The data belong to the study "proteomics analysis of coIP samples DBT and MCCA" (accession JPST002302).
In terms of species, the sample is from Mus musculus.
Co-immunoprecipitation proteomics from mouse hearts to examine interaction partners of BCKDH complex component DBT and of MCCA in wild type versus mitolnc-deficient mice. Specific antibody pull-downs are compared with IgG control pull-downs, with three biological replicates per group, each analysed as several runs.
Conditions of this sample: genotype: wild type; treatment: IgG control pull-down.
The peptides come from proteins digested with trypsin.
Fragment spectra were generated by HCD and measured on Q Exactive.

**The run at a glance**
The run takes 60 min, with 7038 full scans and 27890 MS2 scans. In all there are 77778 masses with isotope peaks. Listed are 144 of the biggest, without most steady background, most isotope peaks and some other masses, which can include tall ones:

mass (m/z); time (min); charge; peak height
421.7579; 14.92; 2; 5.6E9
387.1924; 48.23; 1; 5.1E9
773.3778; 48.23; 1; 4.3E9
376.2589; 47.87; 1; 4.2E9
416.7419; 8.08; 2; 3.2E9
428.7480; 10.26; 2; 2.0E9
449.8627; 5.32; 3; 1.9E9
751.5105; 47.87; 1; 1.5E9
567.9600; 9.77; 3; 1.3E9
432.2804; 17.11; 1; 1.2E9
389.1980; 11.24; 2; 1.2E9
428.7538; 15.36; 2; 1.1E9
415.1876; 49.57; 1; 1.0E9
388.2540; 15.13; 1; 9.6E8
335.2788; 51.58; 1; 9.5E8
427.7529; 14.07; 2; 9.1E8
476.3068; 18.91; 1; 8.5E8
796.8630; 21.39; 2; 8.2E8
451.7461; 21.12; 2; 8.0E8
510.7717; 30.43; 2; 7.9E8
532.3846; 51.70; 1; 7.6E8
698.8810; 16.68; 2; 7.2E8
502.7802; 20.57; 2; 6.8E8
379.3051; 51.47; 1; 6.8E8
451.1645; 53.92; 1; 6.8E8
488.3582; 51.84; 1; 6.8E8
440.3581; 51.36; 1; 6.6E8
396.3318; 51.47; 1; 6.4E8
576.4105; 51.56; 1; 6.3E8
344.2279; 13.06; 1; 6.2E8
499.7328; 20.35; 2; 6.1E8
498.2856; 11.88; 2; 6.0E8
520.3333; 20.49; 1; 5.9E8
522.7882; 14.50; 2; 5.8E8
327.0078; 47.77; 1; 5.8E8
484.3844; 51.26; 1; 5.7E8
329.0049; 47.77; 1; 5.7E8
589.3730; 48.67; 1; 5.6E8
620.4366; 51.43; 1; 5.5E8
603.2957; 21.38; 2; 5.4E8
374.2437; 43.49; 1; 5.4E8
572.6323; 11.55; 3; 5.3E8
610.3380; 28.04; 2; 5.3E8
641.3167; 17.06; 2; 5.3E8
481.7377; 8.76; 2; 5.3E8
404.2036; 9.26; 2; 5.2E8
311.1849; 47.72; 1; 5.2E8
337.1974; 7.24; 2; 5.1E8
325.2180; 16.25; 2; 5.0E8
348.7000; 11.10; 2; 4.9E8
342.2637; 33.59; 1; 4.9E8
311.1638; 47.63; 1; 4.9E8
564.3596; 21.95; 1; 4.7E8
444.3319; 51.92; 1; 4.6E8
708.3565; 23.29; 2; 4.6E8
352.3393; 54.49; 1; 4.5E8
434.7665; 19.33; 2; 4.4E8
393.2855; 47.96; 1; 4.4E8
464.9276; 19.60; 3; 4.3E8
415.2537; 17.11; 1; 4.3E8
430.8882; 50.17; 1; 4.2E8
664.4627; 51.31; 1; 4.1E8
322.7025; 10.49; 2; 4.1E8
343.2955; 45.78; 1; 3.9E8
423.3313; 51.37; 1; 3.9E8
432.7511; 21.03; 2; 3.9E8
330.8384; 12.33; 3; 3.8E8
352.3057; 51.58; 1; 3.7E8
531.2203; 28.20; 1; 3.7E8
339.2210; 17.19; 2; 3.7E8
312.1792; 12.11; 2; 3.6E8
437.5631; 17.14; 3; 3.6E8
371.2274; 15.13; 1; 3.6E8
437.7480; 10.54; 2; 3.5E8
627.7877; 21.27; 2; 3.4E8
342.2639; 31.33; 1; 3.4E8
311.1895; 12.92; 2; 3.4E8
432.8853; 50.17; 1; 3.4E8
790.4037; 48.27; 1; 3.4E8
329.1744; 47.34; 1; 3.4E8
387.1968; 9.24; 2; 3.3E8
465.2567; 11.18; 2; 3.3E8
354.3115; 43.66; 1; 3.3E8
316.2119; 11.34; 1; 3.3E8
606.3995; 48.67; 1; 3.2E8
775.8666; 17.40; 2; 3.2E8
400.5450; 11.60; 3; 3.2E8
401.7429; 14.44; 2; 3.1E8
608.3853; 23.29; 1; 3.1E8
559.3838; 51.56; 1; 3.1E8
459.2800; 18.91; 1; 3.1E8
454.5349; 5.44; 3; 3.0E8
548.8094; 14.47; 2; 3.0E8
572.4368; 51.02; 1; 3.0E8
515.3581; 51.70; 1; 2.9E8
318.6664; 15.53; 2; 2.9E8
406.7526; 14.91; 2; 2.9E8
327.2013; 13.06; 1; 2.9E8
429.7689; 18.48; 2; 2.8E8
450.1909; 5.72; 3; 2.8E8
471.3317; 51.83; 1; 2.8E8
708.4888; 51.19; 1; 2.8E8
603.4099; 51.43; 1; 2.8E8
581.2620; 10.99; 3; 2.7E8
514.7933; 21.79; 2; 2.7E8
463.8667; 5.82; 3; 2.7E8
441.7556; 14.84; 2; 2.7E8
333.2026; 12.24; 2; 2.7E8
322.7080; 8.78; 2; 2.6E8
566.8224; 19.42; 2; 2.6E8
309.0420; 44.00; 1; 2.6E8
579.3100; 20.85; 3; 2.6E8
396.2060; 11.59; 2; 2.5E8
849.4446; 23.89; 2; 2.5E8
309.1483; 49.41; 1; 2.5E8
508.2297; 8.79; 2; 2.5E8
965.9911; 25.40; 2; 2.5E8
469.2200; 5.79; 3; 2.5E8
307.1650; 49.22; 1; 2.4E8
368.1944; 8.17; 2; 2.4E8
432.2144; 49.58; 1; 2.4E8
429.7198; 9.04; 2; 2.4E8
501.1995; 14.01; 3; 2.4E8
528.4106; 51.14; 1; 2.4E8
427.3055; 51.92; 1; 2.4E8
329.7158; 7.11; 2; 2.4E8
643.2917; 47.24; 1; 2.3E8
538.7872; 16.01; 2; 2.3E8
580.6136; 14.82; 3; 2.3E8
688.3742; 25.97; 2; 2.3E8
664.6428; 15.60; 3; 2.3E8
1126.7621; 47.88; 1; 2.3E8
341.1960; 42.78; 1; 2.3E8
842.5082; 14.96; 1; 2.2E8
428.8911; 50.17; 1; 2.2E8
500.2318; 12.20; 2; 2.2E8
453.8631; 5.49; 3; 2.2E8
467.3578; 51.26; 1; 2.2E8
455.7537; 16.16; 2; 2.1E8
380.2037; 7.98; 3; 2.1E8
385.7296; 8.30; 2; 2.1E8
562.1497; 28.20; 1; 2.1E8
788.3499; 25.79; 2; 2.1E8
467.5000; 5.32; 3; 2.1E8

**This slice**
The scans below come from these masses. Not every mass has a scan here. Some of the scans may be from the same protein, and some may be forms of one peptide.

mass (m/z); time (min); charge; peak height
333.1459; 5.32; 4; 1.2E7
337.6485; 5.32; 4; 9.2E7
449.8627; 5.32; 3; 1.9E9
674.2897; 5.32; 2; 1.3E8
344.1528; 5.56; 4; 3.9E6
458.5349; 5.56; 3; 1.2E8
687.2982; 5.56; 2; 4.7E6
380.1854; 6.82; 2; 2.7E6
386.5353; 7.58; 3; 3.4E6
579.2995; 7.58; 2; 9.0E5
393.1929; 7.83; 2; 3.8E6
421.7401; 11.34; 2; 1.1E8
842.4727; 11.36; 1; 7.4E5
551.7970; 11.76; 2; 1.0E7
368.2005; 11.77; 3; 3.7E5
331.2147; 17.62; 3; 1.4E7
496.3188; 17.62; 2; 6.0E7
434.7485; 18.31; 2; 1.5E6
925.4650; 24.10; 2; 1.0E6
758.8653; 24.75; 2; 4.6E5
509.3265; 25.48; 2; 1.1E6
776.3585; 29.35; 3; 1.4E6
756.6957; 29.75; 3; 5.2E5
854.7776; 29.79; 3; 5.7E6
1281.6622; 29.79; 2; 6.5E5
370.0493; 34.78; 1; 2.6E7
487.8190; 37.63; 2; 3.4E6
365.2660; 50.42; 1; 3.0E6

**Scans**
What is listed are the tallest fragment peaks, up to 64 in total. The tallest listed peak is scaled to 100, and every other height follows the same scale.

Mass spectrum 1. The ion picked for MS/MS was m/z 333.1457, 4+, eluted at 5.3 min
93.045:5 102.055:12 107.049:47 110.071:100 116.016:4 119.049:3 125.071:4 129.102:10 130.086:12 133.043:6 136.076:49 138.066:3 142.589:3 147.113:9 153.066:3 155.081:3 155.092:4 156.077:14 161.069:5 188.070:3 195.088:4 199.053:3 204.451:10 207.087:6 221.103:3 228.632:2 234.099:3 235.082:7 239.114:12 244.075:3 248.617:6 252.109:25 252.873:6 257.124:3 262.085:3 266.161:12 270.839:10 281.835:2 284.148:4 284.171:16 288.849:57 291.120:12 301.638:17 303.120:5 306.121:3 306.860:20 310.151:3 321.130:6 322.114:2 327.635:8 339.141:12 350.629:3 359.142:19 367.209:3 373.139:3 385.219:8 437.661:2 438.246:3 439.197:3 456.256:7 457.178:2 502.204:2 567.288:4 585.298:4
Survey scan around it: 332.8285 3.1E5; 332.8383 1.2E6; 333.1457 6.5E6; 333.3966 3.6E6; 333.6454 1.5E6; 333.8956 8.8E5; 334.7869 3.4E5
Peak annotations: no assignments
Putative IDs: no confident match

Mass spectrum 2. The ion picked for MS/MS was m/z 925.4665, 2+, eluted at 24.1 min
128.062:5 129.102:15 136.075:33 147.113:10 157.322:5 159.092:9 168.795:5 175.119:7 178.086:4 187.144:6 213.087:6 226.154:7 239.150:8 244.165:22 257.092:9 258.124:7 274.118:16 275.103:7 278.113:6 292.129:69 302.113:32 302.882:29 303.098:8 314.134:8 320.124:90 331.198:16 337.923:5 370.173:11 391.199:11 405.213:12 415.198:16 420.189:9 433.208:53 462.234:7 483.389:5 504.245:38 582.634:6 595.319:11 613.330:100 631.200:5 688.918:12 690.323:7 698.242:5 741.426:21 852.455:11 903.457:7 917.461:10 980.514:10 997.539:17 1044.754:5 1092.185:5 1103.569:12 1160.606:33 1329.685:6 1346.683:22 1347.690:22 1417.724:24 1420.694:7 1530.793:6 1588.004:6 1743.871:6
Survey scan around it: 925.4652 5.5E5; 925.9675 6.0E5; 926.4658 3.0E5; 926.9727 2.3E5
Peak annotations: y_1 (147.113), y_2 (244.165), y_3 (331.198), y_6 (613.330), y_7 (741.426), y_9 (997.539), y_10 (1160.606), y_11 (1346.683), y_12 (1417.724), y_13 (1530.793), b_2 (320.124), b_3 (433.208), b_4 (504.245), b_5 (690.323), y_1-H2O (129.102), y_2-H2O (226.154), y_6-H2O (595.319), y_8-NH3 (852.455), y_9-NH3 (980.514), b_2-H2O (302.113), b_2-NH3 (303.098), b_3-H2O (415.198), a_2 (292.129), a_3 (405.213), internal-AW (258.124), internal-PGQS (370.173), internal-YQQ (420.189), imm Y (136.075), imm W (159.092), y_11 13C (1347.690)
Putative IDs:
* [Acetyl]-NYLAWYQQKPGQSPK | 80%
* other | 20%
Protein: a variant or close relative of Igk protein (Igk, Q58EU8), if the peptide is right

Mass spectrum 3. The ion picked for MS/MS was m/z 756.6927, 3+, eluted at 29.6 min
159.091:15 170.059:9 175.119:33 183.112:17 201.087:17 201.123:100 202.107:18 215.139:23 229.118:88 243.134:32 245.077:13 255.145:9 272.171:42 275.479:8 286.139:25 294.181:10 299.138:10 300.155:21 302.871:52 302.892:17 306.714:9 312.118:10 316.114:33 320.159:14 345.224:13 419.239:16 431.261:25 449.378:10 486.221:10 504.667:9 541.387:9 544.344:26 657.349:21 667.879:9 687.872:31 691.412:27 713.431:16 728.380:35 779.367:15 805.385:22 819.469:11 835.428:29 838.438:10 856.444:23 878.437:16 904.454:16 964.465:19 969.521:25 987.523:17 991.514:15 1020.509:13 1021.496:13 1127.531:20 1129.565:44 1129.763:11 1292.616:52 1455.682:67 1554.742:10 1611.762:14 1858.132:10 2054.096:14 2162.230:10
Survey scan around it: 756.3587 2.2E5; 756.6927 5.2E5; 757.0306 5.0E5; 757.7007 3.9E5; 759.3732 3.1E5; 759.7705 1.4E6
Peak annotations: y_1 (175.119), y_2 (272.171), y_3 (419.239), y_5 (657.349), y_6 (728.380), y_7 (856.444), y_8 (969.521), y_9 (1129.565), y_10 (1292.616), y_11 (1455.682), y_12 (1554.742), b_2 (229.118), b_3 (300.155), y_2-NH3 (255.145), y_7-H2O (838.438), a_2 (201.123), internal-EA (201.087), internal-ED (245.077), internal-DLG (286.139), internal-AED (316.114), internal-GVY (320.159)
Putative IDs:
* VEAEDLGVYYC[Carbamidomethyl]LQATHFPR | 90%
Protein: Igk protein (Igk, Q58EU8)

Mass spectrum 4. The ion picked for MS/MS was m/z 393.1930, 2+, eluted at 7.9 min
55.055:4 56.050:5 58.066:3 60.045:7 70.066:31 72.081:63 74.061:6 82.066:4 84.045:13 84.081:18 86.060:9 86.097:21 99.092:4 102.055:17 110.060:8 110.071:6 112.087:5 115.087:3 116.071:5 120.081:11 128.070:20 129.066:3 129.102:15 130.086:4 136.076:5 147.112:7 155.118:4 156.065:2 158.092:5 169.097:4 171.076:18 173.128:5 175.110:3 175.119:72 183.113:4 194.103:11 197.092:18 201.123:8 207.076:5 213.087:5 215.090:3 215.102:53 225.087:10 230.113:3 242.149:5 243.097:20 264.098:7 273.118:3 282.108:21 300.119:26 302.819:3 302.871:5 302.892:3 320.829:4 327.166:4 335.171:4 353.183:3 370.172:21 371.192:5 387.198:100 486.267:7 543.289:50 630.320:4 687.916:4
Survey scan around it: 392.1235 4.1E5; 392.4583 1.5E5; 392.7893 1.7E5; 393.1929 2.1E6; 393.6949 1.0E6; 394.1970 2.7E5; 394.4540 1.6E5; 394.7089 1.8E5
Peak annotations: y_1 (175.119), y_3 (387.198), y_4 (486.267), y_5 (543.289), y_6 (630.320), b_1 (156.065), b_2 (243.097), b_3 (300.119), y_1-NH3 (158.092), y_2-NH3 (273.118), y_3-NH3 (370.172), b_2-H2O (225.087), b_3-H2O (282.108), a_1 (128.070), a_2 (215.102), internal-PD (213.087), imm S (60.045), imm P (70.066), imm V (72.081), imm E-H2O (84.045), imm E (102.055), imm R-NH3 (112.087)
Putative IDs:
* [Delta:H(2)C(2)]-ESGVPDR | 90%
Protein: Igk protein (Igk, Q58EU8)

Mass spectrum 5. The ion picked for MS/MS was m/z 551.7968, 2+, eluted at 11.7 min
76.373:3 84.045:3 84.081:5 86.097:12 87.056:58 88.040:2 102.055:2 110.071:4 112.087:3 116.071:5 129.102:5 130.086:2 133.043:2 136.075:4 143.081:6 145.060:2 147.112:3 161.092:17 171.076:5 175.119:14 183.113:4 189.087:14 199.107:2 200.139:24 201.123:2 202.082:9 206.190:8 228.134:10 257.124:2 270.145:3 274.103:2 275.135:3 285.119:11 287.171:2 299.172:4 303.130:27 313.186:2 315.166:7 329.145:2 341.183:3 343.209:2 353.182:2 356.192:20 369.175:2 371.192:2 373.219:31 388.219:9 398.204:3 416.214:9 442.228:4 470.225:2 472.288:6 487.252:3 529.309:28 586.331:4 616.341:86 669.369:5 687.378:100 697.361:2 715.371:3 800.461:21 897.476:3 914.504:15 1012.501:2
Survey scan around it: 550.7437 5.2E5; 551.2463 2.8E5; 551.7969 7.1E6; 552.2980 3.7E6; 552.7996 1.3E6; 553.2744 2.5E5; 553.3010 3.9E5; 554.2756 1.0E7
Peak annotations: y_1 (175.119), y_3 (373.219), y_4 (472.288), y_5 (529.309), y_6 (616.341), y_7 (687.378), y_8 (800.461), y_9 (914.504), b_2 (189.087), b_3 (303.130), b_4 (416.214), b_5 (487.252), y_3-NH3 (356.192), y_7-H2O (669.369), y_9-NH3 (897.476), b_2-H2O (171.076), b_3-H2O (285.119), b_4-H2O (398.204), b_5-NH3 (470.225), a_2 (161.092), a_3 (275.135), a_4 (388.219), internal-SG (145.060), internal-PT (199.107), internal-NL-CO (200.139), internal-SN (202.082), internal-NL (228.134), internal-NLA (299.172), internal-SNL (315.166), internal-SGVP (341.183), imm L/I (86.097), imm N (87.056), imm R-NH3 (112.087)
Putative IDs:
* TSNLASGVPTR | 99%
Protein: a variant or close relative of Igk protein (Igk, Q58EU8)

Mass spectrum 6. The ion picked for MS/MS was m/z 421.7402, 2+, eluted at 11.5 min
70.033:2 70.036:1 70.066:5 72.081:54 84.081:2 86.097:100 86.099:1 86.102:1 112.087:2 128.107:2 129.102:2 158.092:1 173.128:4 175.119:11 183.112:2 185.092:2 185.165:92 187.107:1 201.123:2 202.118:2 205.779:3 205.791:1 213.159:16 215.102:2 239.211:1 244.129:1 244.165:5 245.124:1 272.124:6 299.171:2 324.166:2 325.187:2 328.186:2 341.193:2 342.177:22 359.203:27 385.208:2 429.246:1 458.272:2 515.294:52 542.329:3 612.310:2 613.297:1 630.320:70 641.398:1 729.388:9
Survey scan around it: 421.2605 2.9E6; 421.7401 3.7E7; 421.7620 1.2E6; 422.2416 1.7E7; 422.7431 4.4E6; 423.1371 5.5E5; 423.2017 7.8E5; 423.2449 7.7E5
Peak annotations: y_1 (175.119), y_3 (359.203), y_4 (458.272), y_5 (515.294), y_6 (630.320), y_7 (729.388), b_2 (213.159), b_3 (328.186), b_4 (385.208), y_1-NH3 (158.092), y_2-NH3 (245.124), y_3-H2O (341.193), y_3-NH3 (342.177), y_6-H2O (612.310), y_6-NH3 (613.297), a_2 (185.165), internal-PS (185.092), internal-VD-CO (187.107), internal-VD (215.102), internal-VDG (272.124), imm P (70.066), imm V (72.081), imm L/I (86.097), imm R-NH3 (112.087)
Putative IDs:
* LVDGVPSR | 99%
Protein: a variant or close relative of Igk protein (Igk, Q58EU8)

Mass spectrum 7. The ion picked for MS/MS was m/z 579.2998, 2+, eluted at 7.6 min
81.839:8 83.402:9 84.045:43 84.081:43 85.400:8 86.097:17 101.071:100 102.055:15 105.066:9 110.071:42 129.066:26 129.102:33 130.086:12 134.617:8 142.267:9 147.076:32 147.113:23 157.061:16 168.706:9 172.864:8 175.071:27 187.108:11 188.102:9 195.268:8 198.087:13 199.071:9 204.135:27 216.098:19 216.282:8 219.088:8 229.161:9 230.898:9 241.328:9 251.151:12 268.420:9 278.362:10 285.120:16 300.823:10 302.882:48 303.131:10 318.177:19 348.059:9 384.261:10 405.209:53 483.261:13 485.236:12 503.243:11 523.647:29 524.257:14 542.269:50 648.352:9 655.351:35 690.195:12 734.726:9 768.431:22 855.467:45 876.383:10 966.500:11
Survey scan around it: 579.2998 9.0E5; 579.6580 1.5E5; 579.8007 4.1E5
Peak annotations: y_1 (147.113), y_2 (204.135), y_3 (318.177), y_4 (405.209), y_5 (542.269), y_6 (655.351), y_7 (768.431), y_8 (855.467), b_2 (175.071), b_3 (303.131), b_5 (503.243), y_1-H2O (129.102), y_1-NH3 (130.086), y_2-NH3 (187.108), y_5-H2O (524.257), y_9-NH3 (966.500), y_9-H2O++ (483.261), b_2-H2O (157.061), b_3-H2O (285.120), b_5-H2O (485.236), a_2 (147.076), internal-SQ-CO (188.102), internal-SQ-H2O (198.087), internal-SQ (216.098), internal-LH (251.151), imm Q-NH3 (84.045), imm K-NH3 (84.081), imm L/I (86.097), imm Q (101.071), imm H (110.071)
Putative IDs:
* SSQSLLHSNGK | 99%
Protein: Igk protein (Igk, Q58EU8)

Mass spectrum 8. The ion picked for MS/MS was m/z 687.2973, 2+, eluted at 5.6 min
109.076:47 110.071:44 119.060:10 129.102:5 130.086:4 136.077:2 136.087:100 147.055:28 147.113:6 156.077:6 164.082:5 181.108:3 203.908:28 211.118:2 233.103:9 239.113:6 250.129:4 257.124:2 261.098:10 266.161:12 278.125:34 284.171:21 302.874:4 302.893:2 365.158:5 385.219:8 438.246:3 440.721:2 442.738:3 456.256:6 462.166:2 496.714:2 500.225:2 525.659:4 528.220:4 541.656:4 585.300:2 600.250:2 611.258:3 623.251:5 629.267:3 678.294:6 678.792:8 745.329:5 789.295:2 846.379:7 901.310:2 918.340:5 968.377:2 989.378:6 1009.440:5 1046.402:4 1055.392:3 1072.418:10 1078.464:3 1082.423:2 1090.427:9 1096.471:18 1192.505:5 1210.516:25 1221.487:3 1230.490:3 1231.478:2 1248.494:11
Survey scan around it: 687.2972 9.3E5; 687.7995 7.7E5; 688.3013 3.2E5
Peak annotations: y_1 (147.113), y_2 (284.171), y_3 (385.219), y_4 (456.256), y_5 (585.300), y_6 (745.329), y_7 (846.379), y_8 (1009.440), y_9 (1096.471), y_10 (1210.516), b_1 (164.082), b_2 (278.125), b_3 (365.158), b_4 (528.220), b_5 (629.267), b_6 (789.295), b_7 (918.340), b_8 (989.378), b_9 (1090.427), y_1-H2O (129.102), y_1-NH3 (130.086), y_2-H2O (266.161), y_4-H2O (438.246), y_8-NH3++ (496.714), y_9-H2O (1078.464), y_10-H2O (1192.505), b_2-NH3 (261.098), b_5-H2O (611.258), b_7-NH3 (901.310), b_9-H2O (1072.418), a_1 (136.087), a_2 (250.129), a_4 (500.225), prec-H2O++ (678.294), prec-NH3++ (678.792), internal-TH-CO (211.118), internal-TH (239.113), internal-TC[Carbamidomethyl]EA (462.166), imm H (110.071), imm Y (136.077)
Putative IDs:
* [Delta:H(2)C(2)]-HNSYTC[Carbamidomethyl]EATHK | 65%
* other | 35%
Protein: Igk protein (Igk, Q58EU8), if the peptide is right

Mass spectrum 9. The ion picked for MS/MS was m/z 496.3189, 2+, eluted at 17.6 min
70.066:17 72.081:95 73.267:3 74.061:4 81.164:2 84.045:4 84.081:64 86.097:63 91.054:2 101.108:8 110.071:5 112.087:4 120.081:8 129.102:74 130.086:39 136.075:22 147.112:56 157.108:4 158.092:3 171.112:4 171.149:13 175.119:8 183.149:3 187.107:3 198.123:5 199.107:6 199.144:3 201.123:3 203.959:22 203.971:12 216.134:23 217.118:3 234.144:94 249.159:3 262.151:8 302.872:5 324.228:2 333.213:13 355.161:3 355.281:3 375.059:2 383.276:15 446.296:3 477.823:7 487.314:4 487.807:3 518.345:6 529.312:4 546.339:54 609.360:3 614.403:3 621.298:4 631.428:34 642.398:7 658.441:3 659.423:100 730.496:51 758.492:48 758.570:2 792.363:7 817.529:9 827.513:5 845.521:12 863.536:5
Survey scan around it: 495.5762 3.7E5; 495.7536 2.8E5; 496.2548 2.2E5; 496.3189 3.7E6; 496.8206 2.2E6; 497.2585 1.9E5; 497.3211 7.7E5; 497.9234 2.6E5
Peak annotations: y_1 (147.112), y_2 (234.144), y_3 (333.213), y_4 (446.296), y_5 (609.360), b_3 (383.276), b_4 (546.339), b_5 (659.423), b_6 (758.492), b_7 (845.521), y_1-H2O (129.102), y_1-NH3 (130.086), y_2-H2O (216.134), y_2-NH3 (217.118), b_4-NH3 (529.312), b_5-NH3 (642.398), b_7-H2O (827.513), a_3 (355.281), a_4 (518.345), a_5 (631.428), a_6 (730.496), a_7 (817.529), prec-H2O++ (487.314), prec-NH3++ (487.807), internal-VS (187.107), imm V (72.081), imm K-NH3 (84.081), imm L/I (86.097), imm K (101.108), imm R-NH3 (112.087), imm Y (136.075)
Putative IDs:
* RLIYLVSK | 99%
Protein: a variant or close relative of Igk protein (Igk, Q58EU8)

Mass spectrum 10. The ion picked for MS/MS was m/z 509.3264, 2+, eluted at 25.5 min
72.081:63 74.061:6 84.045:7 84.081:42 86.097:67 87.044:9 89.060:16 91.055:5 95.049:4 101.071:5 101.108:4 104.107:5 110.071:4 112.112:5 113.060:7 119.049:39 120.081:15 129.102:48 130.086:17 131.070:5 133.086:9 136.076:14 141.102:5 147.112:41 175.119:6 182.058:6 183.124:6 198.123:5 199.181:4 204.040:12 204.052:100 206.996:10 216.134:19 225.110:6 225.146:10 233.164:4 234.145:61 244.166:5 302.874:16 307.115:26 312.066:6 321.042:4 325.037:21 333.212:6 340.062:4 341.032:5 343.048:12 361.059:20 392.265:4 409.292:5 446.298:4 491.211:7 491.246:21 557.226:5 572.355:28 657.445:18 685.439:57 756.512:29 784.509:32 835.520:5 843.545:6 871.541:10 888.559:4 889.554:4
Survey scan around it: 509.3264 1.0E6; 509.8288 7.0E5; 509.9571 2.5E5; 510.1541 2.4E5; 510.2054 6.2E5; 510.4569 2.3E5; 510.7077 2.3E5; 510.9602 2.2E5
Compared with scan 9, this peptide measures about 26.01 Da heavier. Recurring here: scan 9's y_1, y_2, y_3 and y_4. Moved by the same mass: that scan's b_3 to 409.292, b_4 to 572.355, b_5 to 685.439, b_6 to 784.509, b_7 to 871.541.
Peak annotations: y_1 (147.112), y_2 (234.145), y_3 (333.212), y_4 (446.298), y_7 (835.520), b_1 (183.124), b_3 (409.292), b_4 (572.355), b_5 (685.439), b_6 (784.509), b_7 (871.541), y_1-H2O (129.102), y_1-NH3 (130.086), y_2-H2O (216.134), b_3-NH3 (392.265), a_5 (657.445), a_6 (756.512), a_7 (843.545), imm V (72.081), imm K-NH3 (84.081), imm L/I (86.097), imm K (101.108), imm Y (136.076)
Putative IDs:
* [Delta:H(2)C(2)]-RLIYLVSK | 85%
* other | 15%
Protein: a variant or close relative of Igk protein (Igk, Q58EU8)

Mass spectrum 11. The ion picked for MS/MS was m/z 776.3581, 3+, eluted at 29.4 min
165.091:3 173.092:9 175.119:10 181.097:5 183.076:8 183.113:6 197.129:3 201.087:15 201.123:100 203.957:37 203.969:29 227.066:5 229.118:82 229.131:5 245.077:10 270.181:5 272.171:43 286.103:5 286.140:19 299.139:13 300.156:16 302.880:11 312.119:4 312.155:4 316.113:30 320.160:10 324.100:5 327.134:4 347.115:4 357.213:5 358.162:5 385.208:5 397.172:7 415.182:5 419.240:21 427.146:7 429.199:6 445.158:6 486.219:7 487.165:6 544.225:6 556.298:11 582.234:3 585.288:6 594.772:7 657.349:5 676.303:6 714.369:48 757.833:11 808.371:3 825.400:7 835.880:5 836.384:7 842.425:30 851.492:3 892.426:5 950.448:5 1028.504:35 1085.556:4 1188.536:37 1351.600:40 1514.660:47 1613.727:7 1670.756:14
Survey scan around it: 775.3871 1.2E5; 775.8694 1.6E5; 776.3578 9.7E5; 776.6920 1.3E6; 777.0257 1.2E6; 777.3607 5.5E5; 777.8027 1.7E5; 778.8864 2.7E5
Peak annotations: y_1 (175.119), y_6 (714.369), y_7 (842.425), y_10 (1188.536), y_10++ (594.772), y_11 (1351.600), y_11++ (676.303), y_12 (1514.660), y_12++ (757.833), y_13 (1613.727), y_14 (1670.756), y_14++ (835.880), y_15++ (892.426), b_2 (229.118), b_3 (300.156), b_4 (429.199), b_5 (544.225), y_7-NH3 (825.400), a_2 (201.123), internal-EA-CO (173.092), internal-EA-H2O (183.076), internal-EA (201.087), internal-ED-H2O (227.066), internal-ED (245.077), internal-LGV (270.181), internal-DLG (286.140), internal-YY-CO (299.139), internal-AED (316.113), internal-GVY (320.160), internal-YY (327.134), internal-CWG (347.115), internal-EDL (358.162), internal-DLGV (385.208), internal-EDLG (415.182), internal-EAED (445.158), y_14++ 13C (836.384)
Putative IDs:
* VEAEDLGVYYCWGQTHFPGR | 45%
* VEAEDLGVYYCWQGTHFPGR | 25%
* other | 30%
The order of two neighbouring residues is in doubt.

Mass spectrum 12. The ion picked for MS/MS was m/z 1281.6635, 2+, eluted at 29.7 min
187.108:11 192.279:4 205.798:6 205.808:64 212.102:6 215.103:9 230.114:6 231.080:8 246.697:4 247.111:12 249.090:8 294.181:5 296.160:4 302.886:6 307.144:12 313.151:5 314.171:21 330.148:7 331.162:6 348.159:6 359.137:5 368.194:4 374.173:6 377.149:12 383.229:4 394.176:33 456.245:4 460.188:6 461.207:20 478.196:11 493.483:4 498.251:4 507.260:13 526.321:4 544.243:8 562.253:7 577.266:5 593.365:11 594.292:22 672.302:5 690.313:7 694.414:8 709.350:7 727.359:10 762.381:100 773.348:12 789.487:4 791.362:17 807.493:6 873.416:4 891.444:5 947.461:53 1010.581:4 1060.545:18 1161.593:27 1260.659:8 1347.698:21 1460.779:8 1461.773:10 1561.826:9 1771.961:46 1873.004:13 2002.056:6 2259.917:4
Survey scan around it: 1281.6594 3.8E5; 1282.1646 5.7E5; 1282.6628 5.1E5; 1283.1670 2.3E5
Peak annotations: y_2 (307.144), y_3 (394.176), y_4 (507.260), y_5 (594.292), y_7 (762.381), y_9 (947.461), y_10 (1060.545), y_11 (1161.593), y_12 (1260.659), y_13 (1347.698), y_14 (1460.779), y_15 (1561.826), y_17 (1771.961), y_18 (1873.004), b_2 (215.103), b_3 (314.171), b_4 (461.207), b_5 (562.253), b_6 (690.313), b_7 (791.362), y_3-NH3 (377.149), y_5-NH3 (577.266), y_8-NH3 (873.416), b_3-H2O (296.160), b_5-H2O (544.243), b_6-H2O (672.302), b_7-CH4SO (727.359), b_7-H2O (773.348), a_2 (187.108), internal-TQ-H2O (212.102), internal-TQ (230.114), internal-M[Oxidation]T-H2O (231.080), internal-VM[Oxidation] (247.111), internal-M[Oxidation]T (249.090), internal-TQT-H2O (313.151), internal-VM[Oxidation]T-H2O (330.148), internal-TQT (331.162), internal-VM[Oxidation]T (348.159), internal-PASIS (456.245), internal-M[Oxidation]TQT (478.196), y_14 13C (1461.773)
Putative IDs:
* DVVM[Oxidation]TQTPLTLSVTIGQPASISC[Carbamidomethyl]K | 99%
Protein: Igk protein (Igk, Q58EU8)

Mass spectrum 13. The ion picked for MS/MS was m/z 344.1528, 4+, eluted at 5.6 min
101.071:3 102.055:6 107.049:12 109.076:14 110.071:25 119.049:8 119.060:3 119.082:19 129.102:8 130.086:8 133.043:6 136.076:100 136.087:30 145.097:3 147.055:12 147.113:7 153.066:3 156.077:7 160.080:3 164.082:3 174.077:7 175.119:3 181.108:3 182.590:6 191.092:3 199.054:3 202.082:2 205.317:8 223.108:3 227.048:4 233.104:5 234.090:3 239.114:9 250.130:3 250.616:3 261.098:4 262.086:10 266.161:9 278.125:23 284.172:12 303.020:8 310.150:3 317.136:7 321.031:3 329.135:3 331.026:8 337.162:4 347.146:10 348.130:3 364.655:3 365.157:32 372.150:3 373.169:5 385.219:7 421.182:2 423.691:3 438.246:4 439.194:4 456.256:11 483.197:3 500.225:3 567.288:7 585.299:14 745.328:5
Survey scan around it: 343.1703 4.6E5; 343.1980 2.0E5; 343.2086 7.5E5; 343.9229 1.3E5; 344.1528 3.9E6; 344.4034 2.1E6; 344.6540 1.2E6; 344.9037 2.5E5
Peak annotations: y_1 (147.113), y_2 (284.172), y_3 (385.219), y_4 (456.256), y_5 (585.299), y_6 (745.328), y_6++ (373.169), y_7++ (423.691), b_1 (164.082), b_2 (278.125), b_3 (365.157), y_1-H2O (129.102), y_1-NH3 (130.086), y_2-H2O (266.161), y_4-H2O (438.246), y_5-H2O (567.288), y_6-NH3++ (364.655), b_2-NH3 (261.098), b_3-H2O (347.146), b_3-NH3 (348.130), b_3-H2O++ (174.077), a_1 (136.087), a_2 (250.130), a_3 (337.162), internal-NS (202.082), internal-TC[Carbamidomethyl]-CO (234.090), internal-TH (239.114), internal-TC[Carbamidomethyl] (262.086), internal-ATH (310.150), internal-EATH (439.194), imm E (102.055), imm H (110.071), imm C(cam) (133.043), imm Y (136.076)
Putative IDs:
* [Delta:H(2)C(2)]-HNSYTC[Carbamidomethyl]EATHK | 85%
* other | 15%
Protein: Igk protein (Igk, Q58EU8)

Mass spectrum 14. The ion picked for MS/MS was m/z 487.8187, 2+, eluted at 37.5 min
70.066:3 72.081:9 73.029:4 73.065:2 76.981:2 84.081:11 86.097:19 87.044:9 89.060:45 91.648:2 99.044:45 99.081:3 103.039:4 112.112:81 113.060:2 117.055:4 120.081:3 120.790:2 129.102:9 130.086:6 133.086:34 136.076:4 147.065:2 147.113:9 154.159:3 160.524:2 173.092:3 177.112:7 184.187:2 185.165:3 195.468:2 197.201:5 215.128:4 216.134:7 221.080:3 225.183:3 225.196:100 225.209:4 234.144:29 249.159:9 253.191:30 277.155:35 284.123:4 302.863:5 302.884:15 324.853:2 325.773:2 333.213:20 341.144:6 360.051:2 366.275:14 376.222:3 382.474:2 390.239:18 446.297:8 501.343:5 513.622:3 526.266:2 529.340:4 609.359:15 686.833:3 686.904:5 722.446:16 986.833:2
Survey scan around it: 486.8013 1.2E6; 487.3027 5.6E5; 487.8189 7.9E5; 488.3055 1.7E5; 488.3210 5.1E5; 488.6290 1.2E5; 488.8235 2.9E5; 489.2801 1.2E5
Peak annotations: y_1 (147.113), y_2 (234.144), y_3 (333.213), y_4 (446.297), y_5 (609.359), y_6 (722.446), b_2 (253.191), b_3 (366.275), b_4 (529.340), y_1-H2O (129.102), y_1-NH3 (130.086), y_2-H2O (216.134), a_1 (112.112), a_2 (225.196), a_4 (501.343), internal-IY-CO (249.159), internal-IY (277.155), internal-YLV (376.222), internal-LIY (390.239), imm V (72.081), imm K-NH3 (84.081), imm L/I (86.097), imm Y (136.076)
Putative IDs:
* [Delta:H(2)C(2)]-LLIYLVSK | 90%
Protein: Igk protein (Igk, Q58EU8)

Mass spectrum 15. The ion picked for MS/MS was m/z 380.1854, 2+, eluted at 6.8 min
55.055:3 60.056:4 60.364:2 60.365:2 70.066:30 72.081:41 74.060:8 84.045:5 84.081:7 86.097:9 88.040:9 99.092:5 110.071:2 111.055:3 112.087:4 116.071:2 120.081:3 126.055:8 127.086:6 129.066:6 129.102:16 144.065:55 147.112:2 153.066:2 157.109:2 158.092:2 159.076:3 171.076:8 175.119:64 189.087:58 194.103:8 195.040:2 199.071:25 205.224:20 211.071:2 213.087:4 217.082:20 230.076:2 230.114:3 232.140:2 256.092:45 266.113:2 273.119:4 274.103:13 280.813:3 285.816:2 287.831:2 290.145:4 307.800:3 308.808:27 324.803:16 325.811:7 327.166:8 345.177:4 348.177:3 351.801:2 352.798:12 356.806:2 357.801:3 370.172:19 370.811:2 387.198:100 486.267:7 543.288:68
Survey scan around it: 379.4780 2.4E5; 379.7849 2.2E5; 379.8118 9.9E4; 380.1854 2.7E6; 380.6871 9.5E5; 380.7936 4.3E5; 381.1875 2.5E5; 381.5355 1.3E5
Compared with scan 4, this peptide measures about 26.02 Da lighter. Shared peaks include that scan's y_1, y_3, y_4 and y_5. Shifted by that mass: that scan's b_2 to 217.082, b_3 to 274.103.
Peak annotations: y_1 (175.119), y_2 (290.145), y_3 (387.198), y_4 (486.267), y_5 (543.288), b_2 (217.082), b_3 (274.103), y_1-H2O (157.109), y_1-NH3 (158.092), y_2-NH3 (273.119), y_3-NH3 (370.172), b_2-H2O (199.071), b_3-H2O (256.092), a_2 (189.087), internal-PD (213.087), imm P (70.066), imm V (72.081), imm E-H2O (84.045), imm D (88.040), imm R-NH3 (112.087)
Putative IDs:
* ESGVPDR | 99%
Protein: Igk protein (Igk, Q58EU8)

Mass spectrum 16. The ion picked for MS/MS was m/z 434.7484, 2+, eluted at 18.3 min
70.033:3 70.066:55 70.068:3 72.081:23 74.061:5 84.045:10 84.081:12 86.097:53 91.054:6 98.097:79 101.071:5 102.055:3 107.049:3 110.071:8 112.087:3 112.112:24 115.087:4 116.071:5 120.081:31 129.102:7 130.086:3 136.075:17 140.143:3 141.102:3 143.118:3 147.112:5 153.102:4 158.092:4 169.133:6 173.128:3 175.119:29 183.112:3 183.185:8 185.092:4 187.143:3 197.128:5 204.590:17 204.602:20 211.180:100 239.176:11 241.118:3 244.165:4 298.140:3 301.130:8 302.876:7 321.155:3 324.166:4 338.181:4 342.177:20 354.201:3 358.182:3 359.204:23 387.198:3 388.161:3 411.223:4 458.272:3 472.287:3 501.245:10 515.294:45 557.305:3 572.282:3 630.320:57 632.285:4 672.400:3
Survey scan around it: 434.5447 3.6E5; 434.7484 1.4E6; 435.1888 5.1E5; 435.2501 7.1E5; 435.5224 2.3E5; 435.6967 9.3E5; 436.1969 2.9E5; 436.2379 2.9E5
Relative to scan 6, this peptide measures about 26.02 Da heavier. The peaks in common include that scan's y_1, y_3, y_4, y_5 and y_6. Shifted by that mass: that scan's b_2 to 239.176, b_3 to 354.201, b_4 to 411.223.
Peak annotations: y_1 (175.119), y_3 (359.204), y_4 (458.272), y_5 (515.294), y_6 (630.320), b_2 (239.176), b_3 (354.201), b_4 (411.223), y_1-NH3 (158.092), y_3-NH3 (342.177), a_1 (112.112), a_2 (211.180), internal-VP-CO (169.133), internal-PS (185.092), internal-VP (197.128), imm P (70.066), imm V (72.081), imm L/I (86.097), imm R-NH3 (112.087)
Putative IDs:
* [Delta:H(2)C(2)]-LVDGVPSR | 90%
Protein: a variant or close relative of Igk protein (Igk, Q58EU8)

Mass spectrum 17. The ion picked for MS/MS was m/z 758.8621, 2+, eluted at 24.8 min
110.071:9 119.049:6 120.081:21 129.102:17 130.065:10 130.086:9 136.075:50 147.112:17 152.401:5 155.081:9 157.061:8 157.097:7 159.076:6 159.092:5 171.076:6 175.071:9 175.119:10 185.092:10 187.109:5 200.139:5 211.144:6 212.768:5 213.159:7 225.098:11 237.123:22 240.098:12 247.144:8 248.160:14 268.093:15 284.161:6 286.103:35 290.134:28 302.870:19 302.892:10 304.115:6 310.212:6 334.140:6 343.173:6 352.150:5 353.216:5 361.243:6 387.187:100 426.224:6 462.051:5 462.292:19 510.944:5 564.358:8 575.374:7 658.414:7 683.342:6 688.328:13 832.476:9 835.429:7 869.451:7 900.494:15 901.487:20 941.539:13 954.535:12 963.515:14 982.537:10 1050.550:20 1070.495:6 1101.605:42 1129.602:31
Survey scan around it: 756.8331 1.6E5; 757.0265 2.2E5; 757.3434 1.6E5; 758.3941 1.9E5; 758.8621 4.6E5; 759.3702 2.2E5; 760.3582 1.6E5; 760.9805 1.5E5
Peak annotations: y_1 (147.112), y_2 (248.160), y_3 (361.243), y_4 (462.292), y_5 (575.374), y_6 (658.414), y_8 (832.476), y_9 (963.515), y_10 (1050.550), b_3 (304.115), y_1-H2O (129.102), y_1-NH3 (130.086), b_3-H2O (286.103), a_2 (175.071), internal-ST[Dehydrated]L (284.161), internal-STY-H2O (334.140), internal-STY (352.150), imm Y (136.075)
Putative IDs:
* DSTYSMSST[Dehydrated]LTLTK | 75%
* DSTYSMS[Dehydrated]STLTLTK | 5%
* DSTYSMSS[Dehydrated]TLTLTK | 5%
The doubt is over which residue is modified.
Protein: Igk protein (Igk, Q58EU8)

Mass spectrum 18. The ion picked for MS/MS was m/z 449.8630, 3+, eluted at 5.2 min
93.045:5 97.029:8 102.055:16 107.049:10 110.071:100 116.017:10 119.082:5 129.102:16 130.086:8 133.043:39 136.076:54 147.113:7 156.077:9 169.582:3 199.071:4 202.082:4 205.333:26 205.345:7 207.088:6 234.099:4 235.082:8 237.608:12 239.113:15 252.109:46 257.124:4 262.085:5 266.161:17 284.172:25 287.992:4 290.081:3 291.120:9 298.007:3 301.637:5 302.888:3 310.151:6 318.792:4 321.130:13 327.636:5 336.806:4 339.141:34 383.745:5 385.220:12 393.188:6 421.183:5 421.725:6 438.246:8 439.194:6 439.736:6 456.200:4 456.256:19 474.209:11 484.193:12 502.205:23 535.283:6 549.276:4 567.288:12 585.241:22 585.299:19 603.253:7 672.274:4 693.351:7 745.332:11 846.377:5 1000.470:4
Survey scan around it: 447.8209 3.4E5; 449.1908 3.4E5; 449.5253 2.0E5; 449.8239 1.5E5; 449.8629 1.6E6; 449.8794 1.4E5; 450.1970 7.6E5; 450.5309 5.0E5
Against scan 13, the neutral mass is about 26.01 Da lighter. Shared peaks include scan 13's y_1, y_2, y_3, y_4, y_5 and y_6. Moved by the same mass: scan 13's b_2 to 252.109, b_3 to 339.141.
Peak annotations: y_1 (147.113), y_2 (284.172), y_3 (385.220), y_4 (456.256), y_5 (585.299), y_6 (745.332), y_7 (846.377), b_2 (252.109), b_3 (339.141), b_4 (502.205), b_5 (603.253), y_1-H2O (129.102), y_1-NH3 (130.086), y_2-H2O (266.161), y_4-H2O (438.246), y_5-H2O (567.288), b_2-H2O (234.099), b_2-NH3 (235.082), b_3-H2O (321.130), b_4-H2O (484.193), b_5-H2O (585.241), a_4 (474.209), internal-NS (202.082), internal-TH (239.113), internal-TC[Carbamidomethyl] (262.085), internal-C[Carbamidomethyl]E (290.081), internal-ATH (310.151), internal-EATH (439.194), imm E (102.055), imm H (110.071), imm C(cam) (133.043), imm Y (136.076)
Putative IDs:
* HNSYTC[Carbamidomethyl]EATHK | 99%
Protein: Igk protein (Igk, Q58EU8)

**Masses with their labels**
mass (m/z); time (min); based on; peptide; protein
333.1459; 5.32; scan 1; unassigned; -
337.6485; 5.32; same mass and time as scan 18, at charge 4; HNSYTC[Carbamidomethyl]EATHK; Igk
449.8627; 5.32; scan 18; HNSYTC[Carbamidomethyl]EATHK; Igk
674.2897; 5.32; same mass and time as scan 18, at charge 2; HNSYTC[Carbamidomethyl]EATHK; Igk
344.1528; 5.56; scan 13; [Delta:H(2)C(2)]-HNSYTC[Carbamidomethyl]EATHK; Igk
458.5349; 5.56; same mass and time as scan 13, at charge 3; [Delta:H(2)C(2)]-HNSYTC[Carbamidomethyl]EATHK; Igk
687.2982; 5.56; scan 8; [Delta:H(2)C(2)]-HNSYTC[Carbamidomethyl]EATHK (uncertain); Igk, if the peptide is right
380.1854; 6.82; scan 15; ESGVPDR; Igk
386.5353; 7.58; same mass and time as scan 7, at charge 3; SSQSLLHSNGK; Igk
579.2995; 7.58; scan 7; SSQSLLHSNGK; Igk
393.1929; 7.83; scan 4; [Delta:H(2)C(2)]-ESGVPDR; Igk
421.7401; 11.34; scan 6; LVDGVPSR; a variant or close relative of Igk
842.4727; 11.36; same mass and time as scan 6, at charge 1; LVDGVPSR; a variant or close relative of Igk
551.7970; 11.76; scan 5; TSNLASGVPTR; a variant or close relative of Igk
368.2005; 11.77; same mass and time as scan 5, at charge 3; TSNLASGVPTR; a variant or close relative of Igk
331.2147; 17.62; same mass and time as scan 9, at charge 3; RLIYLVSK; a variant or close relative of Igk
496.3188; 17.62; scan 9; RLIYLVSK; a variant or close relative of Igk
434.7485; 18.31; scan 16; [Delta:H(2)C(2)]-LVDGVPSR; a variant or close relative of Igk
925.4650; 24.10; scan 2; [Acetyl]-NYLAWYQQKPGQSPK (uncertain); a variant or close relative of Igk, if the peptide is right
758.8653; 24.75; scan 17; DSTYSMSST[Dehydrated]LTLTK (site uncertain); Igk
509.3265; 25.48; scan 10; [Delta:H(2)C(2)]-RLIYLVSK; a variant or close relative of Igk
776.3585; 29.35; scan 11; VEAEDLGVYYCWGQTHFPGR (only a guess); -
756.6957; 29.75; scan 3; VEAEDLGVYYC[Carbamidomethyl]LQATHFPR; Igk
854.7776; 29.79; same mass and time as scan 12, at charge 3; DVVM[Oxidation]TQTPLTLSVTIGQPASISC[Carbamidomethyl]K; Igk
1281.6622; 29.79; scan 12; DVVM[Oxidation]TQTPLTLSVTIGQPASISC[Carbamidomethyl]K; Igk
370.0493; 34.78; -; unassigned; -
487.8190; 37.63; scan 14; [Delta:H(2)C(2)]-LLIYLVSK; Igk
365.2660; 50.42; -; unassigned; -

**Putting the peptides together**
- Scans 3, 4, 5, 6, 7, 9, 10, 12, 13, 14, 15, 16, 17 and 18: 10 peptides of Igk protein (Igk, Q58EU8) or of its close relatives. Scans 2 and 8 may belong here too.